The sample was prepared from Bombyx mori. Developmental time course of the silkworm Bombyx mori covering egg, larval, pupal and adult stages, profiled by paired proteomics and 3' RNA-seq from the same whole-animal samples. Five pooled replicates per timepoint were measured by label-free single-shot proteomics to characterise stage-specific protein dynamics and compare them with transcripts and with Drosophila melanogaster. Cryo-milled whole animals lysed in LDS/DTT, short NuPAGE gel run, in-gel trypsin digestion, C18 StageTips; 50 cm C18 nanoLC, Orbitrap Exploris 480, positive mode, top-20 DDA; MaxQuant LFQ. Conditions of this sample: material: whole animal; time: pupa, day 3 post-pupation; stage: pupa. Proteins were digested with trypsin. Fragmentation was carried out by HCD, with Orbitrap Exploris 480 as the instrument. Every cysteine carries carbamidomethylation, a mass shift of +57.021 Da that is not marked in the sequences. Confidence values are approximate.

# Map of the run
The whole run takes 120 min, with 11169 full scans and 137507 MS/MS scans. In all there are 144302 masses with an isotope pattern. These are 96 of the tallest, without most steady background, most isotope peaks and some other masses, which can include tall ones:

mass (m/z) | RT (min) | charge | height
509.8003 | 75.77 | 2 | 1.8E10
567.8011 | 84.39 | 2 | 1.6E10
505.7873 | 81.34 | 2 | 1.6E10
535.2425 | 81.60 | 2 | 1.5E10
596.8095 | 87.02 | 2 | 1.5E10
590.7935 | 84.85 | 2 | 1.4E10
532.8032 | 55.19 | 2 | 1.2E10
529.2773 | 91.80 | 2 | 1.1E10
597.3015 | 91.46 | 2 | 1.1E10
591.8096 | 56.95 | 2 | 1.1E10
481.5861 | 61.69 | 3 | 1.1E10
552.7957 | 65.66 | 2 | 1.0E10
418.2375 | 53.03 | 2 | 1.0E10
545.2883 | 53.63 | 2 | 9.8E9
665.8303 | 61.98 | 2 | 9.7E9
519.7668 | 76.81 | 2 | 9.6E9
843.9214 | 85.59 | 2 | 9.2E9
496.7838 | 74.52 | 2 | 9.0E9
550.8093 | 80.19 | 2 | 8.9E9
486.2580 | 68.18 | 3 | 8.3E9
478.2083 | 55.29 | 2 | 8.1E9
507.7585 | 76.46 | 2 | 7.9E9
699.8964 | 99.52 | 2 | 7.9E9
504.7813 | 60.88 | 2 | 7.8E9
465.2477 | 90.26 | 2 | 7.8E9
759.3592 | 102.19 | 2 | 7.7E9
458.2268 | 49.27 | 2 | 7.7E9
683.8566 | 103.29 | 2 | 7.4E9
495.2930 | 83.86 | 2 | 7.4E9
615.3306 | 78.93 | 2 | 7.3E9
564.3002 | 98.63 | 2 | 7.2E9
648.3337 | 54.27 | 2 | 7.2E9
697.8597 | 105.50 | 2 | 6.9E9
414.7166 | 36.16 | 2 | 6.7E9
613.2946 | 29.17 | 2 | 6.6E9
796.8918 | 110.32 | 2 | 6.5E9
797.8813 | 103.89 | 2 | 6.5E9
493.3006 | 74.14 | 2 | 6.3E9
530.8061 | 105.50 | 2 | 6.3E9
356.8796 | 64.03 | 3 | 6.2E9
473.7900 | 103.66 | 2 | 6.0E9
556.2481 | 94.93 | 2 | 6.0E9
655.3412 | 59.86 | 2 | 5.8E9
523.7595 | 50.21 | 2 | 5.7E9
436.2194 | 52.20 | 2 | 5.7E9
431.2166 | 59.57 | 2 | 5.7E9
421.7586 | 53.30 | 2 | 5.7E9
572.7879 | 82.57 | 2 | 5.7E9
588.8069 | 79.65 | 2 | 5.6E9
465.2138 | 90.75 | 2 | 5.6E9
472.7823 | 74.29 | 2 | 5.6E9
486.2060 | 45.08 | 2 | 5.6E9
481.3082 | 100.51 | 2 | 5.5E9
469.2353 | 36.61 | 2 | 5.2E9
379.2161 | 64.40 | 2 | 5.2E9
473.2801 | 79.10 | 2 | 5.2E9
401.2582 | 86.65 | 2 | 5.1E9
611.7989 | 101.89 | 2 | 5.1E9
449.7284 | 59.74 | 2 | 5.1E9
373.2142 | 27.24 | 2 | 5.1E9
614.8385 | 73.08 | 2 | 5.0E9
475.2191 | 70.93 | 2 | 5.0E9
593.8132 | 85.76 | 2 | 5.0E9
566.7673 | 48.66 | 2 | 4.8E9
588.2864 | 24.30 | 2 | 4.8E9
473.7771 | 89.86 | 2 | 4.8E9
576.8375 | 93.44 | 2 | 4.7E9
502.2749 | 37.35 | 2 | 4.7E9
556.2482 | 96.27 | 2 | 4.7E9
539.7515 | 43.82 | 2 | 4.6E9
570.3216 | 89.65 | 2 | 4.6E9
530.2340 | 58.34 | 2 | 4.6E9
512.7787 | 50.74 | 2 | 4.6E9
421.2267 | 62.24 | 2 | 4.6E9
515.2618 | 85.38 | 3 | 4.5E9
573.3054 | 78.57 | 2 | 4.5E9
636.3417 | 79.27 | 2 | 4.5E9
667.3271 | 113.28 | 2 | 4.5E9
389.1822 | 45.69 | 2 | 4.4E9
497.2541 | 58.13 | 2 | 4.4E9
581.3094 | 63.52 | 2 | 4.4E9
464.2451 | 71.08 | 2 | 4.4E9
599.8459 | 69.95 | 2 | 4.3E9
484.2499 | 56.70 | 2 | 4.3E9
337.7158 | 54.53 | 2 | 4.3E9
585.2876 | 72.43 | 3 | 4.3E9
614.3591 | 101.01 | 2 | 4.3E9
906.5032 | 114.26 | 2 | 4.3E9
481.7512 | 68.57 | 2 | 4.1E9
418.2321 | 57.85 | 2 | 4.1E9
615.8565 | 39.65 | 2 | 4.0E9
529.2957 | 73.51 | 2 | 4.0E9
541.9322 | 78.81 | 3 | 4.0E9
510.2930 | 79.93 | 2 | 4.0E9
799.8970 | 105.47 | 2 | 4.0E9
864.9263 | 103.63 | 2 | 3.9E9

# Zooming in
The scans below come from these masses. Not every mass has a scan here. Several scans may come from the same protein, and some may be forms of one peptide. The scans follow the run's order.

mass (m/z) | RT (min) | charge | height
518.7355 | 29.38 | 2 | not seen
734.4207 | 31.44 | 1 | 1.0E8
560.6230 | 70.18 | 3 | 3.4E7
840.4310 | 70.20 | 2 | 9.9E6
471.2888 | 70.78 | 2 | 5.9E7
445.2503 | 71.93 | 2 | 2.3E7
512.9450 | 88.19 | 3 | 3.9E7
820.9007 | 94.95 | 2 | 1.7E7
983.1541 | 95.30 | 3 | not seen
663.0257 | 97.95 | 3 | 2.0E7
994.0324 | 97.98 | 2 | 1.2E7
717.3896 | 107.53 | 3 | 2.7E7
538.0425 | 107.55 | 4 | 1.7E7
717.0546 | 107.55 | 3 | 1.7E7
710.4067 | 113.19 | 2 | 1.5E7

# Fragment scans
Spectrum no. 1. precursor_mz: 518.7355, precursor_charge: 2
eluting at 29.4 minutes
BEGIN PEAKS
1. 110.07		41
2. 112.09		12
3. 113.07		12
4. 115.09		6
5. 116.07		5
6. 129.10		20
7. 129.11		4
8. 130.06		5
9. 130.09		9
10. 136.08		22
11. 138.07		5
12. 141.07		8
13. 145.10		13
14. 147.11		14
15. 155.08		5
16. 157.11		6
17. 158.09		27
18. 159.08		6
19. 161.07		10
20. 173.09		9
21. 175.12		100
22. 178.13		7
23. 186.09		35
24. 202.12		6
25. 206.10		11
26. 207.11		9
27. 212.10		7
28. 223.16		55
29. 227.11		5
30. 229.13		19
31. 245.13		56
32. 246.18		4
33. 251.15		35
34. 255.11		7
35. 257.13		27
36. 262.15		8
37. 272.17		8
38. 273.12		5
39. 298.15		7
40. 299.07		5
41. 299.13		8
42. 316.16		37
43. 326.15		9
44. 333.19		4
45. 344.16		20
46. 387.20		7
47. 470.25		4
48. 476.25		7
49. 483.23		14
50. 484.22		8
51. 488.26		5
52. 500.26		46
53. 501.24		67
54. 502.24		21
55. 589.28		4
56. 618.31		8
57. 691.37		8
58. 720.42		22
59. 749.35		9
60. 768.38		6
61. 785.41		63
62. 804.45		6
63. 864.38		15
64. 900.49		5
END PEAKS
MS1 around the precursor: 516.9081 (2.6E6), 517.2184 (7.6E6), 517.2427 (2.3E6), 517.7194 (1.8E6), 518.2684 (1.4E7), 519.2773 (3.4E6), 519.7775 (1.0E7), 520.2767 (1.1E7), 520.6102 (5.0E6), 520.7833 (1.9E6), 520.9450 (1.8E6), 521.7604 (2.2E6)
Marked peaks: 129.10 y1-18 | 130.09 y1-17 | 145.10 a2 | 147.11 y1 | 155.08 b2-18 | 173.09 b2 | 246.18 y2 | 618.31 y5 | 749.35 y6 | 864.38 y7
Plausible peptides:
* ATDMDQEVK	0.90
From: TATA-binding protein interacting (TIP20) domain-containing protein (A0A8R2GDZ6)

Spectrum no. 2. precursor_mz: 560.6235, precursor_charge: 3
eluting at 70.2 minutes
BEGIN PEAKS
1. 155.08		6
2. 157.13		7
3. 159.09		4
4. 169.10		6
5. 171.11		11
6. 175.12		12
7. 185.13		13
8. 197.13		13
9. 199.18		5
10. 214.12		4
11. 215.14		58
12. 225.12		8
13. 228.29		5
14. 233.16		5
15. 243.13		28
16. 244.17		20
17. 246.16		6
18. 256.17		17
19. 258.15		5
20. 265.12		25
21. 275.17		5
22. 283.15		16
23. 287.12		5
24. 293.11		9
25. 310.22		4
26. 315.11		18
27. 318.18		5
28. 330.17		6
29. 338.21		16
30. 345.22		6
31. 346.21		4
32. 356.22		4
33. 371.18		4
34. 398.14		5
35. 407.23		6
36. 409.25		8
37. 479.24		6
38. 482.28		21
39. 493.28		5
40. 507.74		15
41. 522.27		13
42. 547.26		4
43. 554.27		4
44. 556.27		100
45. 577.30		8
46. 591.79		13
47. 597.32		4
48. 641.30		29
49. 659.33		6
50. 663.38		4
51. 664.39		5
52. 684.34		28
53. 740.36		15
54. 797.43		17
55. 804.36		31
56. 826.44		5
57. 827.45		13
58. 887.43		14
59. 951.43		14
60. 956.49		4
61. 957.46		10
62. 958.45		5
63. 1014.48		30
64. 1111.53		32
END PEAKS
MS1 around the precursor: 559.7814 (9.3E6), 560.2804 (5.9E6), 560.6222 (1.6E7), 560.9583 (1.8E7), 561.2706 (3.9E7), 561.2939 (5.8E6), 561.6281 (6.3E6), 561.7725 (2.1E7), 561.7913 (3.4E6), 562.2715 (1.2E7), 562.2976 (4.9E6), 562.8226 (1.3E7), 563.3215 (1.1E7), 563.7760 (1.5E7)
Marked peaks: 155.08 int. PG | 157.13 int. LA-28 | 169.10 int. AP | 175.12 y1 | 185.13 int. LA | 214.12 int. AAA | 215.14 a2 | 225.12 b2-18 | 243.13 b2 | 246.16 y2 | 256.17 int. LAA | 315.11 int. PGC | 338.21 b3-18 | 345.22 y3 | 356.22 b3 | 409.25 b4-18 | 479.24 y8(2+) | 482.28 y4 | 507.74 y9(2+) | 547.26 y10-18(2+) | 556.27 y10(2+) | 591.79 y11(2+) | 684.34 y6 | 797.43 y7 | 957.46 y8 | 1014.48 y9 | 1111.53 y10
Plausible peptides:
* ELLAAAPGCLSDHVAR	0.99
From: TATA-binding protein interacting (TIP20) domain-containing protein (A0A8R2GDZ6)
Probable co-eluting peptide: GLFYSM[+15.9949]YPK, charge 2, m/z 561.27; its peaks: 171.11 b2 | 244.17 y2 | 318.18 b3 | 407.23 y3 | 554.27 y4 | 641.30 y5 | 804.36 y6 | 951.43 y7

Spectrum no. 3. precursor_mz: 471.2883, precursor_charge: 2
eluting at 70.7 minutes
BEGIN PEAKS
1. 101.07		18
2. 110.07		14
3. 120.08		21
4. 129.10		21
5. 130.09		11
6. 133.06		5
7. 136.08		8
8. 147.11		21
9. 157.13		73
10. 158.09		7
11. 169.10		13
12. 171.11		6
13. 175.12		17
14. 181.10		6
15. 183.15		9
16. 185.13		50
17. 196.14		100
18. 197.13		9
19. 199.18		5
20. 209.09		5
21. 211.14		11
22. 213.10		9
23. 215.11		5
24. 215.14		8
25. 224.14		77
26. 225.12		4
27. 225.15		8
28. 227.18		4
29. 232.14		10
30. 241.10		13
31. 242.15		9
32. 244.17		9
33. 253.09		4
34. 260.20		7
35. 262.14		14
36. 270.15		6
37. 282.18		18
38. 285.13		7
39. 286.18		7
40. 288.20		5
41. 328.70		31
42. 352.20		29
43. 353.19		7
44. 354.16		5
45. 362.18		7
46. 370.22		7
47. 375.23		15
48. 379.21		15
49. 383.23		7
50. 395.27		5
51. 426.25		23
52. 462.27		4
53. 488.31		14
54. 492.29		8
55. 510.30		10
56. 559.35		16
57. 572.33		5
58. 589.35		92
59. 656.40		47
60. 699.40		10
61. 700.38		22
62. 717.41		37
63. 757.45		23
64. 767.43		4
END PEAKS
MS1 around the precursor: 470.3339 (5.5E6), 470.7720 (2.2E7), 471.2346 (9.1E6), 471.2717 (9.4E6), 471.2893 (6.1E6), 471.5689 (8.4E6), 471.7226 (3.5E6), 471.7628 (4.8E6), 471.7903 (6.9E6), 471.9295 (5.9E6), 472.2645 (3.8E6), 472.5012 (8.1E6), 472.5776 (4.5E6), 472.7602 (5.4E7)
Marked peaks: 129.10 y1-18 | 130.09 y1-17 | 147.11 y1 | 157.13 a2 | 185.13 b2 | 262.14 y2 | 270.15 int. TPA | 282.18 int. PAL | 286.18 b3 | 328.70 y6(2+) | 370.22 y7-18(2+) | 375.23 y3 | 383.23 b4 | 395.27 int. PALL | 488.31 y4 | 510.30 int. PALLD | 559.35 y5 | 656.40 y6 | 757.45 y7
Plausible peptides:
* ALTPALLDK	0.99
From: TATA-binding protein interacting (TIP20) domain-containing protein (A0A8R2GDZ6)

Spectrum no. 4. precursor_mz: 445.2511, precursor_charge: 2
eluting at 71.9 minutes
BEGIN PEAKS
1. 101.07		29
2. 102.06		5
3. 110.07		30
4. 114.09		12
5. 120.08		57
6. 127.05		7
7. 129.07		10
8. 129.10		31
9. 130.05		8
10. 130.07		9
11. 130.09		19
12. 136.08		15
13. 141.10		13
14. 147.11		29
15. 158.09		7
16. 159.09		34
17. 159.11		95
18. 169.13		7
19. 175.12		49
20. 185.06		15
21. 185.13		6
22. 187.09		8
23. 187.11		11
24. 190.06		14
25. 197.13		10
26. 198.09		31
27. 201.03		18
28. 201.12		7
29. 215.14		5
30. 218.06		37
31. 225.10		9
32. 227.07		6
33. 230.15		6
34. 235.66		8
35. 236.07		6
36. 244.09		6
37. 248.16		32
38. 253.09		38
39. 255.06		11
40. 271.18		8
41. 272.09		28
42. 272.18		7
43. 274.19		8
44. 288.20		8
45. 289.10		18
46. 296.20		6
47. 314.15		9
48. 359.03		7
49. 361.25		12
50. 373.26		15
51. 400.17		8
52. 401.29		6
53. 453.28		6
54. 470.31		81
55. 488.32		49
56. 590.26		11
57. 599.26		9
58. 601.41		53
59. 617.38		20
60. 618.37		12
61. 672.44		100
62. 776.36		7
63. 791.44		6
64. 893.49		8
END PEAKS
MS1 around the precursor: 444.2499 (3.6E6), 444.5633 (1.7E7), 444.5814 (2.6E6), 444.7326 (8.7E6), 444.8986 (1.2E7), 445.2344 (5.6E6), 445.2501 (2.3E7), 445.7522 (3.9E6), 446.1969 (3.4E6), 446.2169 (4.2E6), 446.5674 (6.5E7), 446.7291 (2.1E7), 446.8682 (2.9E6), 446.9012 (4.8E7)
Marked peaks: 158.09 y1-17 | 175.12 y1 | 190.06 a2 | 218.06 b2 | 235.66 y4-18(2+) | 271.18 y2-17 | 288.20 y2 | 289.10 b3 | 401.29 y3 | 470.31 y4-18 | 488.32 y4 | 601.41 y5 | 672.44 y6
Plausible peptides:
* GCALSLLR	0.99
From: TATA-binding protein interacting (TIP20) domain-containing protein (A0A8R2GDZ6)

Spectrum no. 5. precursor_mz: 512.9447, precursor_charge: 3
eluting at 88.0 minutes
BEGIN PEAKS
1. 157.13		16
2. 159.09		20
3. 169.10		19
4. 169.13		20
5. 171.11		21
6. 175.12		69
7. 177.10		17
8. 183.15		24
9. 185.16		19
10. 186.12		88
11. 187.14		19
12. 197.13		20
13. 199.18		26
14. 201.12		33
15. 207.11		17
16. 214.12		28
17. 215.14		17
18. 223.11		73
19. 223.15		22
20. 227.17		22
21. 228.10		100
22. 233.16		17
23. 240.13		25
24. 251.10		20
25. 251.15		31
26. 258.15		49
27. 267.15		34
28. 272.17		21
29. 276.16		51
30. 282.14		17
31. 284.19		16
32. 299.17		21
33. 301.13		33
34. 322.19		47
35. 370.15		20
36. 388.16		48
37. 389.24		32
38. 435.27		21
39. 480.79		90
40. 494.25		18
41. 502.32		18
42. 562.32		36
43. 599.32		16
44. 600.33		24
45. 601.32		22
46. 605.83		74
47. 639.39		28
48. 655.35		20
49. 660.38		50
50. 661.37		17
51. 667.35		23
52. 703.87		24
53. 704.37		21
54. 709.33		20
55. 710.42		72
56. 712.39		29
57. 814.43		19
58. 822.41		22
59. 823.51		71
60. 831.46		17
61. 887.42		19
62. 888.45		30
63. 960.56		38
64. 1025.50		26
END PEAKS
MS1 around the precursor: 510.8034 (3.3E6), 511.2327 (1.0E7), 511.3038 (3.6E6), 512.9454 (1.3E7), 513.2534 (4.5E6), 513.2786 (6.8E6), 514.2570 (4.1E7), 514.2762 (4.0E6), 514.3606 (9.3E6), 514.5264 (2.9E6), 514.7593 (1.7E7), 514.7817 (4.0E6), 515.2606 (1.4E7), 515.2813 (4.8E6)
Marked peaks: 228.10 b2 | 258.15 y2-18 | 276.16 y2 | 299.17 a3 | 322.19 int. HIA | 388.16 int. SYH | 389.24 y3 | 480.79 y8(2+) | 502.32 y4 | 562.32 y9(2+) | 605.83 y10(2+) | 639.39 y5 | 703.87 y12-17(2+) | 710.42 y6 | 712.39 y12(2+) | 823.51 y7 | 960.56 y8
Plausible peptides:
* [+42.0106]-ANVSYHIAHLLEK	0.99
From: TATA-binding protein interacting (TIP20) domain-containing protein (A0A8R2GDZ6)

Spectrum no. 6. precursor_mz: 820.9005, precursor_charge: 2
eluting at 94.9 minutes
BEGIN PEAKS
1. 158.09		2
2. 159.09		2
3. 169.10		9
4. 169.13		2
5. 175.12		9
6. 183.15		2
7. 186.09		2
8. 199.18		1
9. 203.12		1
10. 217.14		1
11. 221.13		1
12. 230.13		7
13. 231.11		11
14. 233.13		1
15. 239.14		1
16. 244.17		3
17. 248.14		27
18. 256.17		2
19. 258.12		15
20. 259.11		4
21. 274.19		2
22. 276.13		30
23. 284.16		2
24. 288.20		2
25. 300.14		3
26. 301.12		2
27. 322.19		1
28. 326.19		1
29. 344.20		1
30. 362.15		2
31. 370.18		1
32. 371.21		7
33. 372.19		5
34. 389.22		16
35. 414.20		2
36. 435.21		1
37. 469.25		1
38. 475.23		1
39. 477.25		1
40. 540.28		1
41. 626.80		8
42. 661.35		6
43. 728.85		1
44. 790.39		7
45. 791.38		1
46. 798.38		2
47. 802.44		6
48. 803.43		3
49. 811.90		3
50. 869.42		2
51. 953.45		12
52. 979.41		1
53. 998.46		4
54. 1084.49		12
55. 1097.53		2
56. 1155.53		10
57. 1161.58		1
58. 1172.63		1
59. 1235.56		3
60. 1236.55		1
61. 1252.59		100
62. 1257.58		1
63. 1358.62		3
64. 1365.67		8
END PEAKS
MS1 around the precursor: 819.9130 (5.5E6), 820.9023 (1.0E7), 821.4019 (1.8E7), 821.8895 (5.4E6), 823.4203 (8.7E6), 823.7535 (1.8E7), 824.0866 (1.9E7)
Marked peaks: 158.09 y1-17 | 169.10 int. PA | 175.12 y1 | 248.14 a2 | 258.12 b2-18 | 259.11 b2-17 | 274.19 y2 | 276.13 b2 | 300.14 int. PAM | 371.21 b3-18 | 372.19 b3-17 | 389.22 b3 | 469.25 b4-17 | 540.28 b5-17 | 626.80 y10(2+) | 661.35 y5 | 790.39 y6 | 811.90 precursor-18(2+) | 953.45 y7 | 1084.49 y8 | 1155.53 y9 | 1235.56 y10-17 | 1252.59 y10 | 1365.67 y11
Plausible peptides:
* QFIPAMYECNLVR	0.99
From: TATA-binding protein interacting (TIP20) domain-containing protein (A0A8R2GDZ6)

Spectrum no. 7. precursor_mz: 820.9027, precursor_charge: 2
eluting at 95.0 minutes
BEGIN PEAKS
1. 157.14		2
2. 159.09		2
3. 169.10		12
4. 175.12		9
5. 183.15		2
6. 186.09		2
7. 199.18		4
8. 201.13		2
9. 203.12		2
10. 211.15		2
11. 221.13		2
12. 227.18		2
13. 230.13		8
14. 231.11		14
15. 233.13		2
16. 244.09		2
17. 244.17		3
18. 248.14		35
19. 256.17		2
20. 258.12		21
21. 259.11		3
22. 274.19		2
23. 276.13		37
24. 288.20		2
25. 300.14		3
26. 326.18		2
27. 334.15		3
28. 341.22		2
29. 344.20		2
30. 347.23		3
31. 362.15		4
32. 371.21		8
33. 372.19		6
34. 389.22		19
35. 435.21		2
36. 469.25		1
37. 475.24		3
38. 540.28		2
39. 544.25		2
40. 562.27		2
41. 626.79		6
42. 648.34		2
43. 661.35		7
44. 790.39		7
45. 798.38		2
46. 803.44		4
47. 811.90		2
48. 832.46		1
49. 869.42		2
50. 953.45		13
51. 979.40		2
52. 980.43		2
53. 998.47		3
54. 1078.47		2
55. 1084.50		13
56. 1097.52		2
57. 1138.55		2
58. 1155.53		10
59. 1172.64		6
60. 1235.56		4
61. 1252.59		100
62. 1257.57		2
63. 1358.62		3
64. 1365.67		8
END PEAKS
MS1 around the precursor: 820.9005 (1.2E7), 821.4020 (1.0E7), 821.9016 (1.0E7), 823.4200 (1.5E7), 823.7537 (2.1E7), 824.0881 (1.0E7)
The same precursor as scan 6 and at about the same time. The peaks in common include scan 6's y5, y6, y7, y8, y9, y10, y10(2+) and y11.
Marked peaks: 169.10 int. PA | 175.12 y1 | 211.15 int. IP | 248.14 a2 | 258.12 b2-18 | 259.11 b2-17 | 274.19 y2 | 276.13 b2 | 300.14 int. PAM | 371.21 b3-18 | 372.19 b3-17 | 389.22 b3 | 469.25 b4-17 | 540.28 b5-17 | 626.79 y10(2+) | 661.35 y5 | 790.39 y6 | 811.90 precursor-18(2+) | 953.45 y7 | 1084.50 y8 | 1155.53 y9 | 1235.56 y10-17 | 1252.59 y10 | 1365.67 y11
Plausible peptides:
* QFIPAMYECNLVR	0.99
From: TATA-binding protein interacting (TIP20) domain-containing protein (A0A8R2GDZ6)

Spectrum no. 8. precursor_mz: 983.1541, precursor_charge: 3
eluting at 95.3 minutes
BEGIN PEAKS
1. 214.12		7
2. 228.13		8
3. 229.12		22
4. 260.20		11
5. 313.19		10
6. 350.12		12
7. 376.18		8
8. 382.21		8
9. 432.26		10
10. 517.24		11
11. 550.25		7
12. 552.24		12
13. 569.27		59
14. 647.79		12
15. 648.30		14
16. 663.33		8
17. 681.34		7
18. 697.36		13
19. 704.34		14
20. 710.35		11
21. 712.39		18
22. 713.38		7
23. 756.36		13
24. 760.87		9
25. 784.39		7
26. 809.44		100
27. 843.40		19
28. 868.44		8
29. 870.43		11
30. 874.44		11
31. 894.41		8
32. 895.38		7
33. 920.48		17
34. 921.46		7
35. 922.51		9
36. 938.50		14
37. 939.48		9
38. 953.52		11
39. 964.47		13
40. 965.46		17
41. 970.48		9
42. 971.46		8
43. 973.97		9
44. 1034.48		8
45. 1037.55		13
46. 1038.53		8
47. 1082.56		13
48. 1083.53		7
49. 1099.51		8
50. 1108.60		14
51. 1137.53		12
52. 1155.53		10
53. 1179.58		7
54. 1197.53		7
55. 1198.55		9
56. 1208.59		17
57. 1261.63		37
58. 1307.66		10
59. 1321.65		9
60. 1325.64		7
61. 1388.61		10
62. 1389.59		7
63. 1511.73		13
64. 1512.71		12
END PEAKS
Marked peaks: 260.20 y2 | 550.25 int. PPPEE | 663.33 b12(2+) | 712.39 y6 | 756.36 b14(2+) | 809.44 y7 | 870.43 b16(2+) | 920.48 y8-18 | 921.46 y8-17 | 938.50 y8 | 953.52 b8 | 1037.55 y9 | 1082.56 b9 | 1108.60 y10 | 1307.66 b12-18 | 1325.64 b12 | 1511.73 b14
Plausible peptides:
* IMRPLDNIEGADGEVEVAVEPPPEELK at M+1	0.75
From: TATA-binding protein interacting (TIP20) domain-containing protein (A0A8R2GDZ6), if the peptide is right

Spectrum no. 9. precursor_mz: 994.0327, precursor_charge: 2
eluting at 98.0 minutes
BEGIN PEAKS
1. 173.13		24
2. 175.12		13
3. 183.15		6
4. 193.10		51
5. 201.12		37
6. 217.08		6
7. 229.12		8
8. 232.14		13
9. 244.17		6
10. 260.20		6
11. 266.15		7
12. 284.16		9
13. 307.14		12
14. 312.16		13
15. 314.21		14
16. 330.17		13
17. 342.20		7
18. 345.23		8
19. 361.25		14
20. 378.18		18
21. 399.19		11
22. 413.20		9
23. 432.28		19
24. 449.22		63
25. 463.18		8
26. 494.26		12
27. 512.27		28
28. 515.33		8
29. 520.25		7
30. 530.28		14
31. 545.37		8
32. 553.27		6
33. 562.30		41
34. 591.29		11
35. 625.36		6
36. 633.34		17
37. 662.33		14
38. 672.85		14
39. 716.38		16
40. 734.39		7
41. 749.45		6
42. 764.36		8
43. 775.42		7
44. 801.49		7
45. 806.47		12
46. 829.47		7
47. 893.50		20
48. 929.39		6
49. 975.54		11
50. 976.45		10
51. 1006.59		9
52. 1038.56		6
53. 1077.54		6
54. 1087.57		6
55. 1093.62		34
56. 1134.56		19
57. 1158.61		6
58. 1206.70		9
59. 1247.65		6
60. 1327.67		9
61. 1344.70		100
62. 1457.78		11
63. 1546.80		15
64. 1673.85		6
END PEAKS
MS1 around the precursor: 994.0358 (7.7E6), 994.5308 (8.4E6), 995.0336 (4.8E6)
Marked peaks: 173.13 a2 | 201.12 b2 | 307.14 y2 | 314.21 b3 | 512.27 b5-18 | 520.25 y4 | 530.28 b5 | 591.29 y5 | 625.36 b6-18 | 662.33 y6 | 672.85 y13(2+) | 775.42 y7 | 1077.54 y10 | 1134.56 y11 | 1247.65 y12 | 1327.67 y13-17 | 1344.70 y13 | 1457.78 y14 | 1673.85 y16
Plausible peptides:
* TVISELPLGSNTLAANVCK	0.99
From: TATA-binding protein interacting (TIP20) domain-containing protein (A0A8R2GDZ6)

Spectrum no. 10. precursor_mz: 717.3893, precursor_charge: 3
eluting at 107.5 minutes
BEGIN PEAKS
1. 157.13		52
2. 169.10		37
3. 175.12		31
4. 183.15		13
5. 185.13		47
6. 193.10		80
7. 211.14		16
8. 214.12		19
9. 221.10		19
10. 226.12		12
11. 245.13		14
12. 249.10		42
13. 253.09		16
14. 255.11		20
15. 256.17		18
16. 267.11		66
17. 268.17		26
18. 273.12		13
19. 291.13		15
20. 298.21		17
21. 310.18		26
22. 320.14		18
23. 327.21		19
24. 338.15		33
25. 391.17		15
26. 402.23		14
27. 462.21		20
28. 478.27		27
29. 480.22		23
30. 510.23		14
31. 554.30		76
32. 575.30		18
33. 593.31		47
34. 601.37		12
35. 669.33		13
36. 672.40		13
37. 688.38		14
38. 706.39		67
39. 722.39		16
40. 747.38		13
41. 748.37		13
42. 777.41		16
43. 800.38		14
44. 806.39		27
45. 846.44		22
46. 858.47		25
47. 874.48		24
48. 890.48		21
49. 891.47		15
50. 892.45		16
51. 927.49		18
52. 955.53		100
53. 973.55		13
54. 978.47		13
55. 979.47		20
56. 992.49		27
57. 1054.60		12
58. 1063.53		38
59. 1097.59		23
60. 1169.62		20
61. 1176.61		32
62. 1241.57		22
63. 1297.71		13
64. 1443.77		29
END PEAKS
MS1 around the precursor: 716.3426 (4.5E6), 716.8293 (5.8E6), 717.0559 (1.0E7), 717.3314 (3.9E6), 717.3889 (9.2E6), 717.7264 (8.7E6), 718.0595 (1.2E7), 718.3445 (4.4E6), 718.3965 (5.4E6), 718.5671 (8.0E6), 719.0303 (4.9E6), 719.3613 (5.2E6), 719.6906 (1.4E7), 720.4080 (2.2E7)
Marked peaks: 157.13 int. AL-28 | 169.10 int. PA | 183.15 int. LP-28 | 185.13 int. AL | 211.14 int. LP | 214.12 int. AAA | 245.13 int. PF | 249.10 b2-18 | 253.09 int. HD | 256.17 int. AAL | 267.11 b2 | 268.17 int. PAV | 298.21 int. ALL | 310.18 y2 | 320.14 b3-18 | 327.21 int. AAAL | 338.15 b3 | 391.17 b4-18 | 402.23 b8(2+) | 462.21 b5-18 | 480.22 b5 | 554.30 y4 | 575.30 b6-18 | 593.31 b6 | 669.33 y5 | 688.38 b7-18 | 706.39 b7 | 722.39 y13(2+) | 806.39 y6 | 874.48 b9 | 973.55 b10 | 992.49 y8 | 1063.53 y9 | 1176.61 y10 | 1443.77 y13
Plausible peptides:
* EHAAALLPAVLASVHDPFYK at M+1	0.99
From: TATA-binding protein interacting (TIP20) domain-containing protein (A0A8R2GDZ6)

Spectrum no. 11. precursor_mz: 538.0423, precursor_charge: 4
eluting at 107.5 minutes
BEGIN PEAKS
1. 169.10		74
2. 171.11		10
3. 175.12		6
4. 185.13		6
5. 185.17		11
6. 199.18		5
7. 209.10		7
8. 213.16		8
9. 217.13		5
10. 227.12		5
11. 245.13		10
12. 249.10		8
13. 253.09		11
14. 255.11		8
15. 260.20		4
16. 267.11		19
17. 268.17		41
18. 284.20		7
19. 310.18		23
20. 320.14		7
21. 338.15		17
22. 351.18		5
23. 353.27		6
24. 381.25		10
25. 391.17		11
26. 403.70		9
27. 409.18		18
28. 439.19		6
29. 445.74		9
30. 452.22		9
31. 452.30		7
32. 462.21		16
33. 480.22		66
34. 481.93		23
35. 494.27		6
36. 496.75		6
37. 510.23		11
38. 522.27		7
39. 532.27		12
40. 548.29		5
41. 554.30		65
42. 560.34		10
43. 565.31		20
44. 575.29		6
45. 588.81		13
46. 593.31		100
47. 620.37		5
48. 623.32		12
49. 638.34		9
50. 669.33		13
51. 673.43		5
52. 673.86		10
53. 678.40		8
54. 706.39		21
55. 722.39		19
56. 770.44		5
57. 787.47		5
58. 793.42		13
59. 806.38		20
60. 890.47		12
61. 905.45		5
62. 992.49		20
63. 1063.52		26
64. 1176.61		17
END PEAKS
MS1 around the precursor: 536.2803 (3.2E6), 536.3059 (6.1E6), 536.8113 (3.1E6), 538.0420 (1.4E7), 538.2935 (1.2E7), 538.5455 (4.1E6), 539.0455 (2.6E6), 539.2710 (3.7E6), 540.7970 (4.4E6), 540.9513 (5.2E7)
Marked peaks: 169.10 int. PA | 171.11 int. AV | 185.13 int. AL | 185.17 int. VL-28 | 209.10 int. HA | 213.16 int. VL | 217.13 int. PF-28 | 245.13 int. PF | 249.10 b2-18 | 253.09 int. HD | 267.11 b2 | 268.17 int. PAV | 284.20 int. AVL | 310.18 y2 | 320.14 b3-18 | 338.15 b3 | 351.18 int. HAAA | 381.25 int. LPAV | 391.17 b4-18 | 403.70 y6(2+) | 409.18 b4 | 439.19 int. SVHD | 462.21 b5-18 | 480.22 b5 | 481.93 y13(3+) | 496.75 y8(2+) | 532.27 y9(2+) | 554.30 y4 | 565.31 a6 | 575.29 b6-18 | 588.81 y10(2+) | 593.31 b6 | 638.34 y11(2+) | 669.33 y5 | 673.86 y12(2+) | 678.40 a7 | 706.39 b7 | 722.39 y13(2+) | 806.38 y6 | 905.45 y7 | 992.49 y8 | 1063.52 y9 | 1176.61 y10
Plausible peptides:
* EHAAALLPAVLASVHDPFYK	0.99
From: TATA-binding protein interacting (TIP20) domain-containing protein (A0A8R2GDZ6)

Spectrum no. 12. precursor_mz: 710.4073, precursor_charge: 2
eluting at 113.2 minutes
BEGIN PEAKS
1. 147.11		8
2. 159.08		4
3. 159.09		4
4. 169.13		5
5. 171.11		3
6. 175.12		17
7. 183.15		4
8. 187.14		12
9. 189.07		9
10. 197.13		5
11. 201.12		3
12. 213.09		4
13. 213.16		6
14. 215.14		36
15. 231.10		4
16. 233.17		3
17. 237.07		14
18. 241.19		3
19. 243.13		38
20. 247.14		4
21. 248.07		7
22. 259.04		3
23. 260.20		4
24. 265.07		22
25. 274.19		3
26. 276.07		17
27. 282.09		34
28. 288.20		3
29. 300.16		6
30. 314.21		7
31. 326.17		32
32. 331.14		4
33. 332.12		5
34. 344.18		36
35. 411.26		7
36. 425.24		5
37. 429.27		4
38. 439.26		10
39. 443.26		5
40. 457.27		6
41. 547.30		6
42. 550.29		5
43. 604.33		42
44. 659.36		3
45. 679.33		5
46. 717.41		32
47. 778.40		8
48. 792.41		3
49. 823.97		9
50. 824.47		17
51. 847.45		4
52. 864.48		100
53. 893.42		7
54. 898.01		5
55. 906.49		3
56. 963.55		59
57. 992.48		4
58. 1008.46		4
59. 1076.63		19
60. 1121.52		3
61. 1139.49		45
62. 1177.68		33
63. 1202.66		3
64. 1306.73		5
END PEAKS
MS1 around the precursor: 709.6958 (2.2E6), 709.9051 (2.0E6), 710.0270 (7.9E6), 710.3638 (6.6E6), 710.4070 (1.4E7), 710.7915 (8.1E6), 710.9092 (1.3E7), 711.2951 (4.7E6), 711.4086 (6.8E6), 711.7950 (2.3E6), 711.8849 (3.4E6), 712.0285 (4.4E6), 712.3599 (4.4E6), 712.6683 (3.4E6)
Marked peaks: 171.11 int. IG | 175.12 y1 | 213.09 int. ET-18 | 213.16 int. LV | 215.14 a2 | 231.10 int. ET | 243.13 b2 | 247.14 int. VF | 274.19 y2 | 314.21 int. TLV | 326.17 b3-18 | 331.14 int. IGC | 344.18 b3 | 429.27 a4 | 439.26 b4-18 | 457.27 b4 | 547.30 y4 | 604.33 y5 | 717.41 y6 | 847.45 y7-17 | 864.48 y7 | 963.55 y8 | 1076.63 y9 | 1177.68 y10 | 1306.73 y11
Plausible peptides:
* IETLVFIGCLVR	0.99
From: TATA-binding protein interacting (TIP20) domain-containing protein (A0A8R2GDZ6)

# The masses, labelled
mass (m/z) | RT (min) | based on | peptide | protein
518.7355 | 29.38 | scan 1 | ATDMDQEVK | TATA-binding protein interacting (TIP20) domain-containing protein (A0A8R2GDZ6)
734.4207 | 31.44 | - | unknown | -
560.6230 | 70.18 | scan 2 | ELLAAAPGCLSDHVAR | TATA-binding protein interacting (TIP20) domain-containing protein (A0A8R2GDZ6)
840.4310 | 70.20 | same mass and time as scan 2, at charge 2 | ELLAAAPGCLSDHVAR | TATA-binding protein interacting (TIP20) domain-containing protein (A0A8R2GDZ6)
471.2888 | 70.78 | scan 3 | ALTPALLDK | TATA-binding protein interacting (TIP20) domain-containing protein (A0A8R2GDZ6)
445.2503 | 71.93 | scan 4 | GCALSLLR | TATA-binding protein interacting (TIP20) domain-containing protein (A0A8R2GDZ6)
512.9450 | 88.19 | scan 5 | [+42.0106]-ANVSYHIAHLLEK | TATA-binding protein interacting (TIP20) domain-containing protein (A0A8R2GDZ6)
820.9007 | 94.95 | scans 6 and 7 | QFIPAMYECNLVR | TATA-binding protein interacting (TIP20) domain-containing protein (A0A8R2GDZ6)
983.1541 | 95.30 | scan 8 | IMRPLDNIEGADGEVEVAVEPPPEELK at M+1 (uncertain) | TATA-binding protein interacting (TIP20) domain-containing protein (A0A8R2GDZ6), if the peptide is right
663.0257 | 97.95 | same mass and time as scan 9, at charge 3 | TVISELPLGSNTLAANVCK | TATA-binding protein interacting (TIP20) domain-containing protein (A0A8R2GDZ6)
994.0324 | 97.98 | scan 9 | TVISELPLGSNTLAANVCK | TATA-binding protein interacting (TIP20) domain-containing protein (A0A8R2GDZ6)
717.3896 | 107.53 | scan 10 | EHAAALLPAVLASVHDPFYK at M+1 | TATA-binding protein interacting (TIP20) domain-containing protein (A0A8R2GDZ6)
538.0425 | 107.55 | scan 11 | EHAAALLPAVLASVHDPFYK | TATA-binding protein interacting (TIP20) domain-containing protein (A0A8R2GDZ6)
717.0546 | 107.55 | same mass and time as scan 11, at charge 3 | EHAAALLPAVLASVHDPFYK | TATA-binding protein interacting (TIP20) domain-containing protein (A0A8R2GDZ6)
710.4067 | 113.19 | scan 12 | IETLVFIGCLVR | TATA-binding protein interacting (TIP20) domain-containing protein (A0A8R2GDZ6)

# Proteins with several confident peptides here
- Scans 1, 2, 3, 4, 5, 6, 7, 9, 10, 11 and 12: 9 peptides of TATA-binding protein interacting (TIP20) domain-containing protein (A0A8R2GDZ6). These scans cover residues 2-14, 112-130, 453-476, 480-488, 496-507, 515-534, 576-588 and 591-599 of its 1255 residues. Scan 8 may belong here too.